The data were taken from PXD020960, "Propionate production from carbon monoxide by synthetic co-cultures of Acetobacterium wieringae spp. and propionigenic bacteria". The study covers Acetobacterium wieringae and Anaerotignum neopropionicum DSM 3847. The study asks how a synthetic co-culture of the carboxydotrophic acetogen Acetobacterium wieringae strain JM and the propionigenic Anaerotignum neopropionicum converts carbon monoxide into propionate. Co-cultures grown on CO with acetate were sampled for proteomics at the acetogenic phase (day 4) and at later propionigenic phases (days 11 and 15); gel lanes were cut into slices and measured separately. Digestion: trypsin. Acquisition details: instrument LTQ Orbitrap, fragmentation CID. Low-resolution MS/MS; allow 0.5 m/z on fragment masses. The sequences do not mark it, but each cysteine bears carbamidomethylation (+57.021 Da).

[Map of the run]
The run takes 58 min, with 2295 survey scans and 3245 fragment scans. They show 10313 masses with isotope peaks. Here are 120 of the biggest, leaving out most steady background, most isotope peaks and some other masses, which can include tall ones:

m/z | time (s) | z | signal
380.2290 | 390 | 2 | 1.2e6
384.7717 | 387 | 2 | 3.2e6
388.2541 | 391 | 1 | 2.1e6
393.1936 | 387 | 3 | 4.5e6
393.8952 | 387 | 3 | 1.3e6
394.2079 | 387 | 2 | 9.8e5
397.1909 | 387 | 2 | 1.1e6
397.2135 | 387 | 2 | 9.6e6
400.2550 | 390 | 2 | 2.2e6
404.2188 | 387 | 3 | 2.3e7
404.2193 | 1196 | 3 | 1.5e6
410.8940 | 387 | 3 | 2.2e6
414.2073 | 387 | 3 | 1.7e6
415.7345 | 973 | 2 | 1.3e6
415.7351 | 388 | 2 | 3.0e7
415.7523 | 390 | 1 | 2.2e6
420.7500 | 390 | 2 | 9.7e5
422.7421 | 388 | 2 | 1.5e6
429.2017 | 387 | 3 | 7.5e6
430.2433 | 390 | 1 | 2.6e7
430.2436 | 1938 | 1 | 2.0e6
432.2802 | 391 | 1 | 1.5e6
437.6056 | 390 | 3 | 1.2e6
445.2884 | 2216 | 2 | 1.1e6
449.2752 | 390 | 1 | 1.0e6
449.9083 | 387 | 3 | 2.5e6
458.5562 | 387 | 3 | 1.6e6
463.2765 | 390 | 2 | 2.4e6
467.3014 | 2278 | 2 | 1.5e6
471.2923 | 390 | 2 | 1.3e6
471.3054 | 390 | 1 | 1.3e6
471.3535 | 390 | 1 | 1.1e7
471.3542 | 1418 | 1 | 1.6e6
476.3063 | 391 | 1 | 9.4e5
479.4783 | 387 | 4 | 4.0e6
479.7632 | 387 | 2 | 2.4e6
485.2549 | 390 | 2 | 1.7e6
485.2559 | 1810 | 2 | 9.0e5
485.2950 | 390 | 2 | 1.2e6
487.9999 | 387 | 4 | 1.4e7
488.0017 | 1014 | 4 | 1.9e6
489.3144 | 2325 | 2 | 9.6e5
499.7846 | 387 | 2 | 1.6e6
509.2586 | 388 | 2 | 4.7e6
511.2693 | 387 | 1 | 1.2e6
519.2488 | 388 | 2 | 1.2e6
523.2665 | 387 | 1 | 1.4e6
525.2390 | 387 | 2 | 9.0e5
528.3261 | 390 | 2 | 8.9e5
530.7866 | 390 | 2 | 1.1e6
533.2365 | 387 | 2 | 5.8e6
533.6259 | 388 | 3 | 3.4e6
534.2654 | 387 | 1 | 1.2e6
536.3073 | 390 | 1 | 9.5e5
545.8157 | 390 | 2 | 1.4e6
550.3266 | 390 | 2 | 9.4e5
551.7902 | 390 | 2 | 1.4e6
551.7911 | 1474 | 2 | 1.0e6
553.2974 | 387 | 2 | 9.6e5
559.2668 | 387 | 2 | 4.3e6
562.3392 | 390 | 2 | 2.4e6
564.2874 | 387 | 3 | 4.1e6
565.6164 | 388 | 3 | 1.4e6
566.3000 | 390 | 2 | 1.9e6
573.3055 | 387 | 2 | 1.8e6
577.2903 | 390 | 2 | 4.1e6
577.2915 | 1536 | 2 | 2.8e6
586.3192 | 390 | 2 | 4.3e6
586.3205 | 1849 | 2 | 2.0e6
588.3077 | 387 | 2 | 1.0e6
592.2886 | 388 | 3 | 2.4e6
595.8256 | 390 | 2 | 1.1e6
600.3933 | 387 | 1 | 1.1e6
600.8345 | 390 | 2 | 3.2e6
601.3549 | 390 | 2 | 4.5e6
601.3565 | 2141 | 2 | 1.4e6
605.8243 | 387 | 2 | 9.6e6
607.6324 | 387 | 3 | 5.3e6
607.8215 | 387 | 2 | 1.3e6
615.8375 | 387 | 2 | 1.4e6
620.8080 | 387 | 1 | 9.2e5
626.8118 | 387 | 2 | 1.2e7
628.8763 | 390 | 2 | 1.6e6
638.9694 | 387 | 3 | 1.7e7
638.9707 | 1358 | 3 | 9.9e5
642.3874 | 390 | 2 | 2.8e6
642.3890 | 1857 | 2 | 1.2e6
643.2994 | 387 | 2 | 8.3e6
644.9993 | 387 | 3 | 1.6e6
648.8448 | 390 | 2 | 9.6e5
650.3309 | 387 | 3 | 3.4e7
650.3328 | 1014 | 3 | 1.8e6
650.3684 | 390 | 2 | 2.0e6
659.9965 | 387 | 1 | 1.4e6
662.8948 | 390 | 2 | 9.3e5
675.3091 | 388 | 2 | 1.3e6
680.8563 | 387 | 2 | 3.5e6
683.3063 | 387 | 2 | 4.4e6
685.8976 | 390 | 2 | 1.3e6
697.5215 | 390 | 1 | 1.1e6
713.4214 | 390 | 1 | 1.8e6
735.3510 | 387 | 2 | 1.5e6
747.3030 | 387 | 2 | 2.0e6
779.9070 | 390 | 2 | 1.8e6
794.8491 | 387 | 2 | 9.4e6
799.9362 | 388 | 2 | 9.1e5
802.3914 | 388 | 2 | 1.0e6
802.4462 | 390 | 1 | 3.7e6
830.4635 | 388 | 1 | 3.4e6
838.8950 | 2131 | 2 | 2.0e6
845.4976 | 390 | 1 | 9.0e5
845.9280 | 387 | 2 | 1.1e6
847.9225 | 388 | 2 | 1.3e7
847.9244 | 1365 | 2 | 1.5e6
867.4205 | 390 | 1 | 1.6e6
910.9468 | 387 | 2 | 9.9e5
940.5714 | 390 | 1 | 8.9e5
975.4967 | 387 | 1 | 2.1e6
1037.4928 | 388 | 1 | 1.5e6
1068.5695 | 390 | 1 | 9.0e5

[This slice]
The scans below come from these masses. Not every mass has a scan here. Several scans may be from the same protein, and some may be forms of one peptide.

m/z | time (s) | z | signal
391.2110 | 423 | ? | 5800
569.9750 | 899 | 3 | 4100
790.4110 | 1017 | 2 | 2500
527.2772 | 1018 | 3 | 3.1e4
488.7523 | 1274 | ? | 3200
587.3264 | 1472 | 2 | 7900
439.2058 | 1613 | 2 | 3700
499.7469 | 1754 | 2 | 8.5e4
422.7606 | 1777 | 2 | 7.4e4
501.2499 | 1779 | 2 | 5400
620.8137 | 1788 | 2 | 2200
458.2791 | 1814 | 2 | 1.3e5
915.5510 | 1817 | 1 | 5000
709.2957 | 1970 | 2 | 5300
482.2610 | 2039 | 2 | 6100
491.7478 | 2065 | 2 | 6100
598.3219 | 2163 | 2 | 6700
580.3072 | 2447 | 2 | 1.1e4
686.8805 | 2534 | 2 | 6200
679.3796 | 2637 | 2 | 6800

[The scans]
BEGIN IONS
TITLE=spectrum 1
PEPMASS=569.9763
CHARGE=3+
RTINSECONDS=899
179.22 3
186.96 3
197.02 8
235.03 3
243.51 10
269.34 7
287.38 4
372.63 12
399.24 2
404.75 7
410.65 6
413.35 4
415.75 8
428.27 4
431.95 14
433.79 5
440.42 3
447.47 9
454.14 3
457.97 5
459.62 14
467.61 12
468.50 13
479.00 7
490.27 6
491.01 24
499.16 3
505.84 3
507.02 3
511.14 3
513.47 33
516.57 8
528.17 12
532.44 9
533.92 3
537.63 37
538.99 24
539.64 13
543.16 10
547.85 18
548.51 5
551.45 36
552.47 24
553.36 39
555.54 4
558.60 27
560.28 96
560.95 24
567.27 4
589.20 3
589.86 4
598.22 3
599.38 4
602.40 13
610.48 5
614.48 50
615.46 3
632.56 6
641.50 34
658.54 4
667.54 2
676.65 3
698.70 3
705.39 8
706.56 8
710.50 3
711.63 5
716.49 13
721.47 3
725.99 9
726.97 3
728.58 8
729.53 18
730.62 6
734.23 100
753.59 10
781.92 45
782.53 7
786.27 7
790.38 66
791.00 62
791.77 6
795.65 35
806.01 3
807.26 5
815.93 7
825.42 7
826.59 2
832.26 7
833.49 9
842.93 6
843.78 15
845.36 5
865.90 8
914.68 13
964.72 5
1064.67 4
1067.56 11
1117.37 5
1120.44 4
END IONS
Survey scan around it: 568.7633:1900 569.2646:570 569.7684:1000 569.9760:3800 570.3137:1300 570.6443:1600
Annotation: y4+ = 513.47; y5+ +T = 614.48; y6+ +D = 729.53; y7+ +N = 843.78; y11++ = 641.50; y12++ +Q = 705.39; y13++ +G = 734.23; y14++ +I = 790.38; b7+ = 728.58; b10++ +HND = 547.85; b12+++ +TP = 431.95; y9-H2O++ = 532.44; b6-NH3+ = 610.48; b10-H2O++ = 538.99; y5+ isotope = 615.46; y6+ isotope = 730.62
Best candidate: KIGQTVTHNDTPQIR
Estimated confidence: 0.99
Source protein: Large ribosomal subunit protein uL30 (rpmD, A0A1F2PLV4, Acetobacterium wieringae)

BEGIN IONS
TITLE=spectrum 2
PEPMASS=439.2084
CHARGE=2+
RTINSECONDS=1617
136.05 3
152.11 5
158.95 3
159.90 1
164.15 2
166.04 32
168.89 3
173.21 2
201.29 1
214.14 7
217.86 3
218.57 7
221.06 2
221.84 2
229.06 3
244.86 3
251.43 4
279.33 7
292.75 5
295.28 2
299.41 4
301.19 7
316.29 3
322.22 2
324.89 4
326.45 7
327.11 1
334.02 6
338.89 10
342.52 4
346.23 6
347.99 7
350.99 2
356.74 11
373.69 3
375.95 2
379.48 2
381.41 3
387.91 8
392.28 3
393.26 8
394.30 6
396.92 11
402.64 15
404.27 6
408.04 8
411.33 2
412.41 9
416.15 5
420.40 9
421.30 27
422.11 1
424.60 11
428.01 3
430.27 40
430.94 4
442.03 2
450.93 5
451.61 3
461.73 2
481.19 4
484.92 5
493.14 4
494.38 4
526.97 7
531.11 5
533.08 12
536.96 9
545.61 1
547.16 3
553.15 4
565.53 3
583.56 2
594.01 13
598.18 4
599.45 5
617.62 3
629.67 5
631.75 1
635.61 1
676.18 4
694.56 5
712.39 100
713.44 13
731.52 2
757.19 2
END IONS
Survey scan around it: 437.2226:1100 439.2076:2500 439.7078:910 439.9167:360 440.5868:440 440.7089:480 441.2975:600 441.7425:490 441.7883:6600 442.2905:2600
Annotation: y1+ +F = 166.04; y4+ +SDL = 481.19; b2+ +TG = 158.95; b7+ = 712.39; b7++ = 356.74; parent-H2O++ = 430.27; b7+ isotope = 713.44
Best candidate: TGTHSDLF
Estimated confidence: 0.90
Source protein: Type II toxin-antitoxin system YafQ family toxin (FXB42_08910, A0A5D0WNQ2, Acetobacterium wieringae)

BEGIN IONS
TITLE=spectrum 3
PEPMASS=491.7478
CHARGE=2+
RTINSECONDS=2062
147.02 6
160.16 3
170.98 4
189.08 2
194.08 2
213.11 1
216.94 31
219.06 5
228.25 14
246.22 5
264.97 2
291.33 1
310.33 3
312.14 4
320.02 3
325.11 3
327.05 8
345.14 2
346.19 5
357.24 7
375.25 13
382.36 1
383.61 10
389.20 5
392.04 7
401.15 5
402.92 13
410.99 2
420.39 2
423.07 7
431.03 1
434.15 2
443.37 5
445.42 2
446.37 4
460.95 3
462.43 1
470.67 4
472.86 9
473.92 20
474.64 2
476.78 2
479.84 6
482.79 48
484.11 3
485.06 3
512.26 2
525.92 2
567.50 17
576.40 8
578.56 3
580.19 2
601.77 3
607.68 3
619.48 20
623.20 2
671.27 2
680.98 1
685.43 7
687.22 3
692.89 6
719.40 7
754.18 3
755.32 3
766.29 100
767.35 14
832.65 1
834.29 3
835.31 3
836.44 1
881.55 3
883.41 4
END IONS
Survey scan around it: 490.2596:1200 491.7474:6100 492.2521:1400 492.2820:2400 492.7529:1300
Annotation: y1+ +K = 147.02; y2+ +V = 246.22; y3+ +E = 375.25; y5+ +ML = 619.48; y6+ +F = 766.29; y6++ = 383.61; b2+ +TD = 216.94; y2-H2O+ = 228.25; b3-H2O+ = 346.19; a2+ = 189.08; parent-H2O++ = 482.79; y6+ isotope = 767.35
Best candidate: TDFMLEVK
Estimated confidence: 0.98
Source protein: Large ribosomal subunit protein uL30 (rpmD, A0A1F2PLV4, Acetobacterium wieringae)

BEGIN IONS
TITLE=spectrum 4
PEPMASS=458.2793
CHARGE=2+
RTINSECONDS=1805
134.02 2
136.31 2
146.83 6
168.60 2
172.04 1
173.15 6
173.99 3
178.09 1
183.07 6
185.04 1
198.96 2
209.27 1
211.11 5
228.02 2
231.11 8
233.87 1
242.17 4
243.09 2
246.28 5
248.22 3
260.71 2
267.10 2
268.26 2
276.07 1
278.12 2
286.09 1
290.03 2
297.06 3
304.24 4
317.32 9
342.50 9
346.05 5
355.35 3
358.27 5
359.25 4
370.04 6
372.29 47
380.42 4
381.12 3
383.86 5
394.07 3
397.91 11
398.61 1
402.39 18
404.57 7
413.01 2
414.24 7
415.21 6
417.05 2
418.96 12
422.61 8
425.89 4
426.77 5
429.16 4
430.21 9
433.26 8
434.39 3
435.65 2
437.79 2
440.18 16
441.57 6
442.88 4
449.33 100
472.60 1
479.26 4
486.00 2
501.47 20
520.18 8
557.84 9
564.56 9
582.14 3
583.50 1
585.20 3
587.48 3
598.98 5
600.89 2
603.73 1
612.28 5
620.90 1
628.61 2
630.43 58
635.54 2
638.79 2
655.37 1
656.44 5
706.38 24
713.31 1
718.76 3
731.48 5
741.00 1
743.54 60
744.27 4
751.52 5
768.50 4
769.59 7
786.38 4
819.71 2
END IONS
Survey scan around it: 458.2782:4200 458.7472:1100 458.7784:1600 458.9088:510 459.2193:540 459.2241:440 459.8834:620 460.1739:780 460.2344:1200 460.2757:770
Annotation: y3+ +GLK = 317.32; y4+ +L = 430.21; y5+ +A = 501.47; y6+ +E = 630.43; y7+ +I = 743.54; y7++ = 372.29; b2+ +AT = 173.15; b7+ = 656.44; b8+ +L = 769.59; b8-H2O+ = 751.52; parent-H2O++ = 449.33
Best candidate: ATIEALGLK
Estimated confidence: 0.99
Source protein: Large ribosomal subunit protein uL30 (rpmD, A0A1F2PLV4, Acetobacterium wieringae)

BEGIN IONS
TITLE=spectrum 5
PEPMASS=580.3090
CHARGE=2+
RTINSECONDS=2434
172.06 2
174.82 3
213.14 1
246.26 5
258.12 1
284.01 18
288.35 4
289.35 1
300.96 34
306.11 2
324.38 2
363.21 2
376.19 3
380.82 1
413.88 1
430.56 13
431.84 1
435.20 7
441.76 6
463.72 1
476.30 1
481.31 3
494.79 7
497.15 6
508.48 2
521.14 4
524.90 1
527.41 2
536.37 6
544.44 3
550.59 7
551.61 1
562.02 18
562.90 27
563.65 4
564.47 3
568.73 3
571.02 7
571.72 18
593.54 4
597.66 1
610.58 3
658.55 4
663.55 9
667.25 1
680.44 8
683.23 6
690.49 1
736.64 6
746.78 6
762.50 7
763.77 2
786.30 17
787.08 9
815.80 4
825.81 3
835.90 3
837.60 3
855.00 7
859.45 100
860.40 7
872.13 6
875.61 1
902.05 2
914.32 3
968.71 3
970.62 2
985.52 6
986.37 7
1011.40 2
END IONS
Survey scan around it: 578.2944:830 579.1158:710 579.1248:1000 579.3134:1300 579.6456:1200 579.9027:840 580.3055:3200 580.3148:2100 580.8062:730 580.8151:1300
Annotation: y3+ +FIR = 435.20; y5+ +LD = 663.55; y6+ +V = 762.50; y7+ +P = 859.45; y7++ = 430.56; y8++ +E = 494.79; b3+ +GNE = 300.96; b5+ +PV = 497.15; b9+ = 985.52; y8-H2O+ = 970.62; b3-NH3+ = 284.01; y7+ isotope = 860.40
Best candidate: GNEPVLDFIR
Estimated confidence: 0.99
Source protein: Type II toxin-antitoxin system RelE/ParE family toxin (ACWI_24590, A0A1F2PGY9, Acetobacterium wieringae)

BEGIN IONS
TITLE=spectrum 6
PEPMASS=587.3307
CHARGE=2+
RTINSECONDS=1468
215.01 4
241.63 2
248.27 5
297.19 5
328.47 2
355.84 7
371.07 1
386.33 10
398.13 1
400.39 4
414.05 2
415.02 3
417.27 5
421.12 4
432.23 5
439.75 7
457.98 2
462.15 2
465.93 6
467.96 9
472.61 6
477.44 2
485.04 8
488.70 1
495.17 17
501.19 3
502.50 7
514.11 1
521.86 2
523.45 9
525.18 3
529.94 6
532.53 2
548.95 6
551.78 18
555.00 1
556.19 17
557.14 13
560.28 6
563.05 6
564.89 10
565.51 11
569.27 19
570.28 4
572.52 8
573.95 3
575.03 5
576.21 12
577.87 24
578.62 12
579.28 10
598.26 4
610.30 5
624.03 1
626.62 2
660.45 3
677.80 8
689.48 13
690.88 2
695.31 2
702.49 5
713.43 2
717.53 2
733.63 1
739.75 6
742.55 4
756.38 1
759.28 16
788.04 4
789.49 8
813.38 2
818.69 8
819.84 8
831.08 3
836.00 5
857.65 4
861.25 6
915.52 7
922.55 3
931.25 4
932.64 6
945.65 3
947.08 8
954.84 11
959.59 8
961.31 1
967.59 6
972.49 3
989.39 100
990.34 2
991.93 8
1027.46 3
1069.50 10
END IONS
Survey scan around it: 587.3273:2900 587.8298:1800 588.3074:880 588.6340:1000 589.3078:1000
Annotation: y4+ = 462.15; y5+ +N = 576.21; y6+ +I = 689.48; y9+ +GNE = 989.39; y9++ = 495.17; y10++ +L = 551.78; b5+ = 485.04; b6+ +I = 598.26; b8+ +NT = 813.38; b10+ +TI = 1027.46; y9-NH3+ = 972.49; b5-NH3+ = 467.96; y9+ isotope = 990.34
Best candidate: ALGNEINTTIK
Estimated confidence: 0.99
Source protein: Type I-C CRISPR-associated protein Cas8c/Csd1 (cas8c, A0A5D0WXA7, Acetobacterium wieringae)

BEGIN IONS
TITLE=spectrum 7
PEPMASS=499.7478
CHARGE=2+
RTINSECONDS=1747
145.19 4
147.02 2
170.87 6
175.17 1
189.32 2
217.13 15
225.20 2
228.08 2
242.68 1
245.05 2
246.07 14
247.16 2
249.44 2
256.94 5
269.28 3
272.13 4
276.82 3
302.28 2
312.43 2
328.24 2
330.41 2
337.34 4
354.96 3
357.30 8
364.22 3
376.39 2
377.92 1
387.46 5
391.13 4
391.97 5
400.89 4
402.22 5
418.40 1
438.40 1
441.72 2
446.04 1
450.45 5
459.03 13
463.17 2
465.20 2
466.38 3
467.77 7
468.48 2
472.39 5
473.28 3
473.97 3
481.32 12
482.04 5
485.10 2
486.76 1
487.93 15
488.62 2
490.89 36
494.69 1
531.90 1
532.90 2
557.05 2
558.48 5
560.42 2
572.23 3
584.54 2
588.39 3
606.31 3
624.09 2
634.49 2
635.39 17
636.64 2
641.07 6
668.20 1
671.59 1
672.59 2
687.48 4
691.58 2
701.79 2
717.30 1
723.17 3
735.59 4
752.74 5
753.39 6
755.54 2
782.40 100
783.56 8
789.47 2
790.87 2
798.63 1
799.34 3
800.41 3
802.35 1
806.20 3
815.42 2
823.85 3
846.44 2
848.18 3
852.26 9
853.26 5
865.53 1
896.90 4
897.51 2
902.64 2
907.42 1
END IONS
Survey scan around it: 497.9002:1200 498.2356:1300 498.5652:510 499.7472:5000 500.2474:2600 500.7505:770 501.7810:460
Against scan 3, the neutral mass is about 16.00 Da heavier. The peaks in common include that scan's b2+, y1+ and y2+. Moved by the same mass: that scan's y5+ to 635.39, y6+ to 782.40.
Annotation: y1+ +K = 147.02; y2+ +V = 246.07; y5+ +M(+15.99)LE = 635.39; y6+ +F = 782.40; b2+ +TD = 217.13; b3+ +F = 364.22; b6+ +M(+15.99)LE = 753.39; b7+ +V = 852.26; b5-H2O+ = 606.31; parent-H2O++ = 490.89; y6+ isotope = 783.56; b7+ isotope = 853.26
Best candidate: TDFM(+15.99)LEVK
Estimated confidence: 0.99
Source protein: Large ribosomal subunit protein uL30 (rpmD, A0A1F2PLV4, Acetobacterium wieringae)

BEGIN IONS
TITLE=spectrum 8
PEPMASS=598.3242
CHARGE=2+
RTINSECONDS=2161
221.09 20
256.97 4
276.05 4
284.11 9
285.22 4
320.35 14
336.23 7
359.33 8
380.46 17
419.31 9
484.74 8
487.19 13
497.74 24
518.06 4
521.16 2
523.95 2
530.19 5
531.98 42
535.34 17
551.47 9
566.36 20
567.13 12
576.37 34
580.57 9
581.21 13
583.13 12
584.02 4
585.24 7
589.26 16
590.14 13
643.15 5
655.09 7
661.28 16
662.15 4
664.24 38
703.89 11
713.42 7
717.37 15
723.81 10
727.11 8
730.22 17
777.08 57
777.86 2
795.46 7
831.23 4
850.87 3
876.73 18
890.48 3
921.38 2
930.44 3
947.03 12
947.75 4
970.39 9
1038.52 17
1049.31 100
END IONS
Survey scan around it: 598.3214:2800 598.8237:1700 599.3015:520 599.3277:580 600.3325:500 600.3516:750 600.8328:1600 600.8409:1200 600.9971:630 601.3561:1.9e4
Annotation: y4+ = 535.34; y5+ +E = 664.24; y6+ +L = 777.08; b4+ = 419.31; b5+ +L = 531.98; b6+ +E = 661.28; b8+ +M(+15.99)I = 921.38; b9+ +Q = 1049.31; y2-H2O+ = 256.97; y4-NH3+ = 518.06; y8-NH3+ = 930.44; b6-H2O+ = 643.15; a2+ = 221.09; parent-H2O++ = 589.26; b6+ isotope = 662.15
Best candidate: TFAVLEM(+15.99)IQK
Estimated confidence: 0.95
Source protein: Type I-C CRISPR-associated protein Cas8c/Csd1 (cas8c, A0A5D0WXA7, Acetobacterium wieringae)

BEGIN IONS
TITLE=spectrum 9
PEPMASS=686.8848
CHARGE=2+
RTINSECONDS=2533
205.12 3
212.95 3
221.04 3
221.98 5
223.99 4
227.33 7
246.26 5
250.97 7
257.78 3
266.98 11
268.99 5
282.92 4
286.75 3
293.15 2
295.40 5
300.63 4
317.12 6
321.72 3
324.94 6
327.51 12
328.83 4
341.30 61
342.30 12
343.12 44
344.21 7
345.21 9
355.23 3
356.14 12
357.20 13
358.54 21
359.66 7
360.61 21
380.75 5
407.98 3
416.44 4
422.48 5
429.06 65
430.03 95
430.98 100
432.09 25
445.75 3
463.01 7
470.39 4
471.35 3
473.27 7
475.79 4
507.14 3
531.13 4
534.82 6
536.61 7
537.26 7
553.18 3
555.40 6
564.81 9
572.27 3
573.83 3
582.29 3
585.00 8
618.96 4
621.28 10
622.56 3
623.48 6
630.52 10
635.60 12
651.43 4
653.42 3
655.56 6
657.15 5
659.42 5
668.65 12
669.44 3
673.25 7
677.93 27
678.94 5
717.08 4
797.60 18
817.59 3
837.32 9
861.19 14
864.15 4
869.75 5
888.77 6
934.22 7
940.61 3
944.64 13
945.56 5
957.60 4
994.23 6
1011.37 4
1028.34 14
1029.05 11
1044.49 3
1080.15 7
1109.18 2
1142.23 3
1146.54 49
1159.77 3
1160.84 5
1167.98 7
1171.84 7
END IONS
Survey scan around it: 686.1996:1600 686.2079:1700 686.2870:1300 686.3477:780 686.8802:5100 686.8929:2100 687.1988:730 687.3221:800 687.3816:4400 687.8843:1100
Annotation: y2+ +AR = 246.26; y3+ +V = 345.21; y5+ +GA = 473.27; y8+ +NPL = 797.60; y9+ +F = 944.64; y11+ +SD = 1146.54; y12++ +L = 630.52; b4+ = 429.06; b9+ = 957.60; b10+ +A = 1028.34; y11-H2O++ = 564.81; y12-H2O++ = 621.28; b6-NH3+ = 673.25; parent-H2O++ = 677.93; y9+ isotope = 945.56
Best candidate: ILSDFNPLGAVAR
Estimated confidence: 0.99
Source protein: Redoxin domain-containing protein (FXB42_03920, A0A5D0WUD4, Acetobacterium wieringae)

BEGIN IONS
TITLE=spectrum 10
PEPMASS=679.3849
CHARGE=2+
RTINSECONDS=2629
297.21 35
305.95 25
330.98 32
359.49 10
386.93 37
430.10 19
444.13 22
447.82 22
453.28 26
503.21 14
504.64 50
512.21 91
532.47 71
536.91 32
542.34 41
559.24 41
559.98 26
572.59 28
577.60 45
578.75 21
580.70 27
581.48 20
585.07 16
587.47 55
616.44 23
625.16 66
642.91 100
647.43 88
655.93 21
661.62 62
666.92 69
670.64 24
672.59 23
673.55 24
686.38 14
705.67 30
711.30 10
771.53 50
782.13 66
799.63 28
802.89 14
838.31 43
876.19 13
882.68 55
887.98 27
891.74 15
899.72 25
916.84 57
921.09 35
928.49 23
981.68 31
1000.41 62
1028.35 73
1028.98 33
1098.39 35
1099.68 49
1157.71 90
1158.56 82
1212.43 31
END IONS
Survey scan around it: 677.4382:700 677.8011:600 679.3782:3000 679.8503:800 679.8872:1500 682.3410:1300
Annotation: y4+ = 430.10; y5+ +E = 559.24; y6+ +I = 672.59; y7+ +V = 771.53; y8+ +Q = 899.72; y9+ +E = 1028.35; y10+ +E = 1157.71; b5+ = 587.47; b6+ +V = 686.38; b7+ +I = 799.63; b8+ +E = 928.49; b10+ +AV = 1098.39; parent-H2O++ = 670.64; y10+ isotope = 1158.56
Best candidate: VTEEQVIEAVIK
Estimated confidence: 0.99
Source protein: (2Fe-2S)-binding protein (FXB42_09620, A0A5D0WMG6, Acetobacterium wieringae)

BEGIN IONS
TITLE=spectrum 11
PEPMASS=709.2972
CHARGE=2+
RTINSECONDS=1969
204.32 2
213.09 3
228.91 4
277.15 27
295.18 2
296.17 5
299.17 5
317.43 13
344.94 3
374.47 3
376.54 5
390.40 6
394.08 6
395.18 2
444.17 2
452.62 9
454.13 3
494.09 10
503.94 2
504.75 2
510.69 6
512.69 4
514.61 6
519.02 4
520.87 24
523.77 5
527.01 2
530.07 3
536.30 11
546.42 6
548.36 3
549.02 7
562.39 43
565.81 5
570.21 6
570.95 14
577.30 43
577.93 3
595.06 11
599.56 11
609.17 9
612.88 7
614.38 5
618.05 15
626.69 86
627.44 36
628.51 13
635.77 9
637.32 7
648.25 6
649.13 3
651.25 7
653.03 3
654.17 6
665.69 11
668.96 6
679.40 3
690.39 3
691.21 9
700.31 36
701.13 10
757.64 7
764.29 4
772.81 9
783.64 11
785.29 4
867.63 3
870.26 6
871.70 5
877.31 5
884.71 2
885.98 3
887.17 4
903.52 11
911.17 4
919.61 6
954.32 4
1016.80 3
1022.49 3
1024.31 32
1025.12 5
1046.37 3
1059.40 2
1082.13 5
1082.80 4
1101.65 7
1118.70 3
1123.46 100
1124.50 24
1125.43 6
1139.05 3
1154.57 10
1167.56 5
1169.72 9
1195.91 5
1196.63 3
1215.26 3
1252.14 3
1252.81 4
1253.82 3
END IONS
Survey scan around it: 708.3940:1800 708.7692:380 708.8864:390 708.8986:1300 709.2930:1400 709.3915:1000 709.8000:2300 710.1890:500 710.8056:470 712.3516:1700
Annotation: no ion series assigned
Best candidate: unidentified

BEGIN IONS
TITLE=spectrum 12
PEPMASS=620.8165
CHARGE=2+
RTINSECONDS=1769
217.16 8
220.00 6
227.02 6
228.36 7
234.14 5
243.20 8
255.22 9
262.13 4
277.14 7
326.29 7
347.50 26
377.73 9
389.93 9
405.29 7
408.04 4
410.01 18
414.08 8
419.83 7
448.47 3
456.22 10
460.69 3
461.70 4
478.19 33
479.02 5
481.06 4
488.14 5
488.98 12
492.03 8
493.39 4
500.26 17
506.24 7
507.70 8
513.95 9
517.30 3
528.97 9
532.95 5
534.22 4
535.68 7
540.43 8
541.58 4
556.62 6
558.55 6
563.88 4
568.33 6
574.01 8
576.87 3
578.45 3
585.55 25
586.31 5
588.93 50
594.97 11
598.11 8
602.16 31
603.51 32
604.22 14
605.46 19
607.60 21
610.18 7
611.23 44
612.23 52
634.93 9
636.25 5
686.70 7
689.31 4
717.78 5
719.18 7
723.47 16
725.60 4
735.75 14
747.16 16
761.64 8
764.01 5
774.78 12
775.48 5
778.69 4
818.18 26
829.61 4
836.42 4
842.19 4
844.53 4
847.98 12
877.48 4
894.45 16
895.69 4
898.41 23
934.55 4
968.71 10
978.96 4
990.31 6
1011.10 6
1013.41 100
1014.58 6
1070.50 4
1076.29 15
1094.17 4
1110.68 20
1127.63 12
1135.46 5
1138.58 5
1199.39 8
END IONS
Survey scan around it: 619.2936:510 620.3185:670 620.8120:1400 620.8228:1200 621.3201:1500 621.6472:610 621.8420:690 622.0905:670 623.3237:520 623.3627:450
Annotation: y2+ +SK = 234.14; y3+ +L = 347.50; y7+ = 898.41; y8+ +D = 1013.41; y9+ +N = 1127.63; b2+ +IN = 228.36; b4+ +DY = 506.24; b7+ +IQM(+15.99) = 894.45; y2-NH3+ = 217.16; b3-NH3+ = 326.29; b4-H2O+ = 488.14; b7-NH3+ = 877.48; a4+ = 478.19; parent-H2O++ = 612.23; y8+ isotope = 1014.58
Best candidate: INDYIQM(+15.99)LSK
Estimated confidence: 0.95
Source protein: Type II toxin-antitoxin system RelE/ParE family toxin (ACWI_24590, A0A1F2PGY9, Acetobacterium wieringae)

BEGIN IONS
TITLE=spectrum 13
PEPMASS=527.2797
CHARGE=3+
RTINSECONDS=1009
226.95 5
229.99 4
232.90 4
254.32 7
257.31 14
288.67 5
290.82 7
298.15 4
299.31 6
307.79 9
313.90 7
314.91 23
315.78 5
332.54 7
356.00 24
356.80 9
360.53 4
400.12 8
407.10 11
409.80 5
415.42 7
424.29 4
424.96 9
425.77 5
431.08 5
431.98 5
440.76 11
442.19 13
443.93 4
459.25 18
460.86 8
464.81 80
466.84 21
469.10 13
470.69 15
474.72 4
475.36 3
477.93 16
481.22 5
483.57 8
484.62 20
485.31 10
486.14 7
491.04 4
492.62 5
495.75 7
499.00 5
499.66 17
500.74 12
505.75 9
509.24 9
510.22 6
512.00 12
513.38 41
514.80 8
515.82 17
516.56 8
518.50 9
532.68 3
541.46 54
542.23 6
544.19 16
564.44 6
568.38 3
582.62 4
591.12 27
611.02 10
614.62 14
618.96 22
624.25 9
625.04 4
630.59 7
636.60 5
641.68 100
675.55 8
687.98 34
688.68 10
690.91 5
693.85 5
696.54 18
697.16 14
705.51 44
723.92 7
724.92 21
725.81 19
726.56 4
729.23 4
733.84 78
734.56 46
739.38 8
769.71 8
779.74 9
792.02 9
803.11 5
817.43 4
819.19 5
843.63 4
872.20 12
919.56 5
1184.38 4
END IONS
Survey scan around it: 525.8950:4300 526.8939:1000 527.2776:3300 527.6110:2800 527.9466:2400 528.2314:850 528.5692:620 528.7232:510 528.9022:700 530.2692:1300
Compared with scan 1, the neutral mass is about 128.09 Da lighter. Recurring here: scan 1's y4+, y7+, y11++, y12++ and y13++.
Annotation: y4+ = 513.38; y4++ = 257.31; y5++ +T = 307.79; y7+ +ND = 843.63; y9++ +TH = 541.46; y10++ +V = 591.12; y11++ +T = 641.68; y12++ +Q = 705.51; y12+++ = 470.69; y13++ +G = 733.84; b3+ +IGQ = 299.31; b4+ +T = 400.12; y12-H2O++ = 696.54
Best candidate: IGQTVTHNDTPQIR
Estimated confidence: 0.99
Source protein: Large ribosomal subunit protein uL30 (rpmD, A0A1F2PLV4, Acetobacterium wieringae)

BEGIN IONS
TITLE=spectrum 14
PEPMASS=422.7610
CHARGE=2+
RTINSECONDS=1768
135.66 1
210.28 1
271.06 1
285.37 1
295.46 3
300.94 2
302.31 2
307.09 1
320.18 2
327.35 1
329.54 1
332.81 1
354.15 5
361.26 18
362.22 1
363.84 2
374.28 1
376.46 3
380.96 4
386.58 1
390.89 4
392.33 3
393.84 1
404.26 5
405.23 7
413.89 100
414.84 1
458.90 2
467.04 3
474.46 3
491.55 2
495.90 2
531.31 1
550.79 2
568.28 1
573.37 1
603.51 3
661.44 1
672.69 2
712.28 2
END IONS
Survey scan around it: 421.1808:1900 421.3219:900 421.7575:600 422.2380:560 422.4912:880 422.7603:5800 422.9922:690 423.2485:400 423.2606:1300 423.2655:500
Annotation: y3+ +TLK = 361.26; y4+ +I = 474.46; y5+ +E = 603.51; b3-NH3+ = 354.15; parent-H2O++ = 413.89; y3+ isotope = 362.22
Best candidate: QLEITLK
Estimated confidence: 0.80
Source protein: Large ribosomal subunit protein uL30 (rpmD, A0A1F2PLV4, Acetobacterium wieringae), if the peptide is right

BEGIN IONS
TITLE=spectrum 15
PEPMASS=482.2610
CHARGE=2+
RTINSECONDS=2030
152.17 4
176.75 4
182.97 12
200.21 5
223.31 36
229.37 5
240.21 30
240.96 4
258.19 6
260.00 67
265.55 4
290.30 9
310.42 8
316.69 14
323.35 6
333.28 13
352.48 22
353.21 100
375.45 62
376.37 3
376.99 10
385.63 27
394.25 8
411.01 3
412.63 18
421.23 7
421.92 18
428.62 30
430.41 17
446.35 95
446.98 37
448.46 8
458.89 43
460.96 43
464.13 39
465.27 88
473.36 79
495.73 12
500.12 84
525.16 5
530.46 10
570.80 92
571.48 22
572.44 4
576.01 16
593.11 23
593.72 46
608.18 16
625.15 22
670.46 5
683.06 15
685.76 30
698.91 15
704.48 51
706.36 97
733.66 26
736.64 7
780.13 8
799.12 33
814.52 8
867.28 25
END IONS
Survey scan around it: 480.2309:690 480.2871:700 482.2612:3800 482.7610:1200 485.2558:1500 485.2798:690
Annotation: y3+ +DLK = 375.45; y4+ +A = 446.35; y6+ +LF = 706.36; b2+ +EQ = 258.19; b6+ = 704.48; b2-H2O+ = 240.21; b3-H2O+ = 353.21; b5-H2O+ = 571.48; parent-H2O++ = 473.36; y3+ isotope = 376.37
Best candidate: EQLFADLK
Estimated confidence: 0.75
Source protein: Yqey-like protein (CLNEO_05830, A0A136WJ20, Anaerotignum neopropionicum), if the peptide is right

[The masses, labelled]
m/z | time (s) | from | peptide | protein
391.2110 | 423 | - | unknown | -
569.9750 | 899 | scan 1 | KIGQTVTHNDTPQIR | rpmD
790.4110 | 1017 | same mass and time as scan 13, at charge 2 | IGQTVTHNDTPQIR | rpmD
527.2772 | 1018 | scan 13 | IGQTVTHNDTPQIR | rpmD
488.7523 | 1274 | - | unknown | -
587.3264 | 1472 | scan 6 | ALGNEINTTIK | cas8c
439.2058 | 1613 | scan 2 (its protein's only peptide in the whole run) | TGTHSDLF | Type II toxin-antitoxin system YafQ family toxin (A0A5D0WNQ2) (rests on one peptide)
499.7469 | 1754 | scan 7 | TDFM(+15.99)LEVK | rpmD
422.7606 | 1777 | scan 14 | QLEITLK (uncertain) | rpmD, if the peptide is right
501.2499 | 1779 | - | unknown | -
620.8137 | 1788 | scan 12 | INDYIQM(+15.99)LSK | Type II toxin-antitoxin system RelE/ParE family toxin (A0A1F2PGY9)
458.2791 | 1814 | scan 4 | ATIEALGLK | rpmD
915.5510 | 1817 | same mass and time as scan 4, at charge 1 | ATIEALGLK | rpmD
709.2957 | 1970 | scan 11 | unknown | -
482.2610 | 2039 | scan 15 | EQLFADLK (uncertain) | Yqey-like protein (A0A136WJ20), if the peptide is right
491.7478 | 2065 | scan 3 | TDFMLEVK | rpmD
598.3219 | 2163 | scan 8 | TFAVLEM(+15.99)IQK | cas8c
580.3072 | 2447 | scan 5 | GNEPVLDFIR | Type II toxin-antitoxin system RelE/ParE family toxin (A0A1F2PGY9)
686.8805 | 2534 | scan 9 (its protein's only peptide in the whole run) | ILSDFNPLGAVAR | Redoxin domain-containing protein (A0A5D0WUD4) (rests on one peptide)
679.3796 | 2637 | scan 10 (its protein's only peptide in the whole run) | VTEEQVIEAVIK | (2Fe-2S)-binding protein (A0A5D0WMG6) (rests on one peptide)

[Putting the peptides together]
- Scans 1, 3, 4, 7 and 13: 4 peptides of Large ribosomal subunit protein uL30 (rpmD, A0A1F2PLV4, Acetobacterium wieringae). These scans cover residues 22-45 and 51-58 of its 60 residues. Scan 14 may belong here too.
- Scans 5 and 12: 2 peptides of Type II toxin-antitoxin system RelE/ParE family toxin (ACWI_24590, A0A1F2PGY9, Acetobacterium wieringae). These scans cover residues 12-21 and 38-47 of its 120 residues.
- Scans 6 and 8: 2 peptides of Type I-C CRISPR-associated protein Cas8c/Csd1 (cas8c, A0A5D0WXA7, Acetobacterium wieringae). These scans cover residues 483-492 and 494-504 of its 599 residues.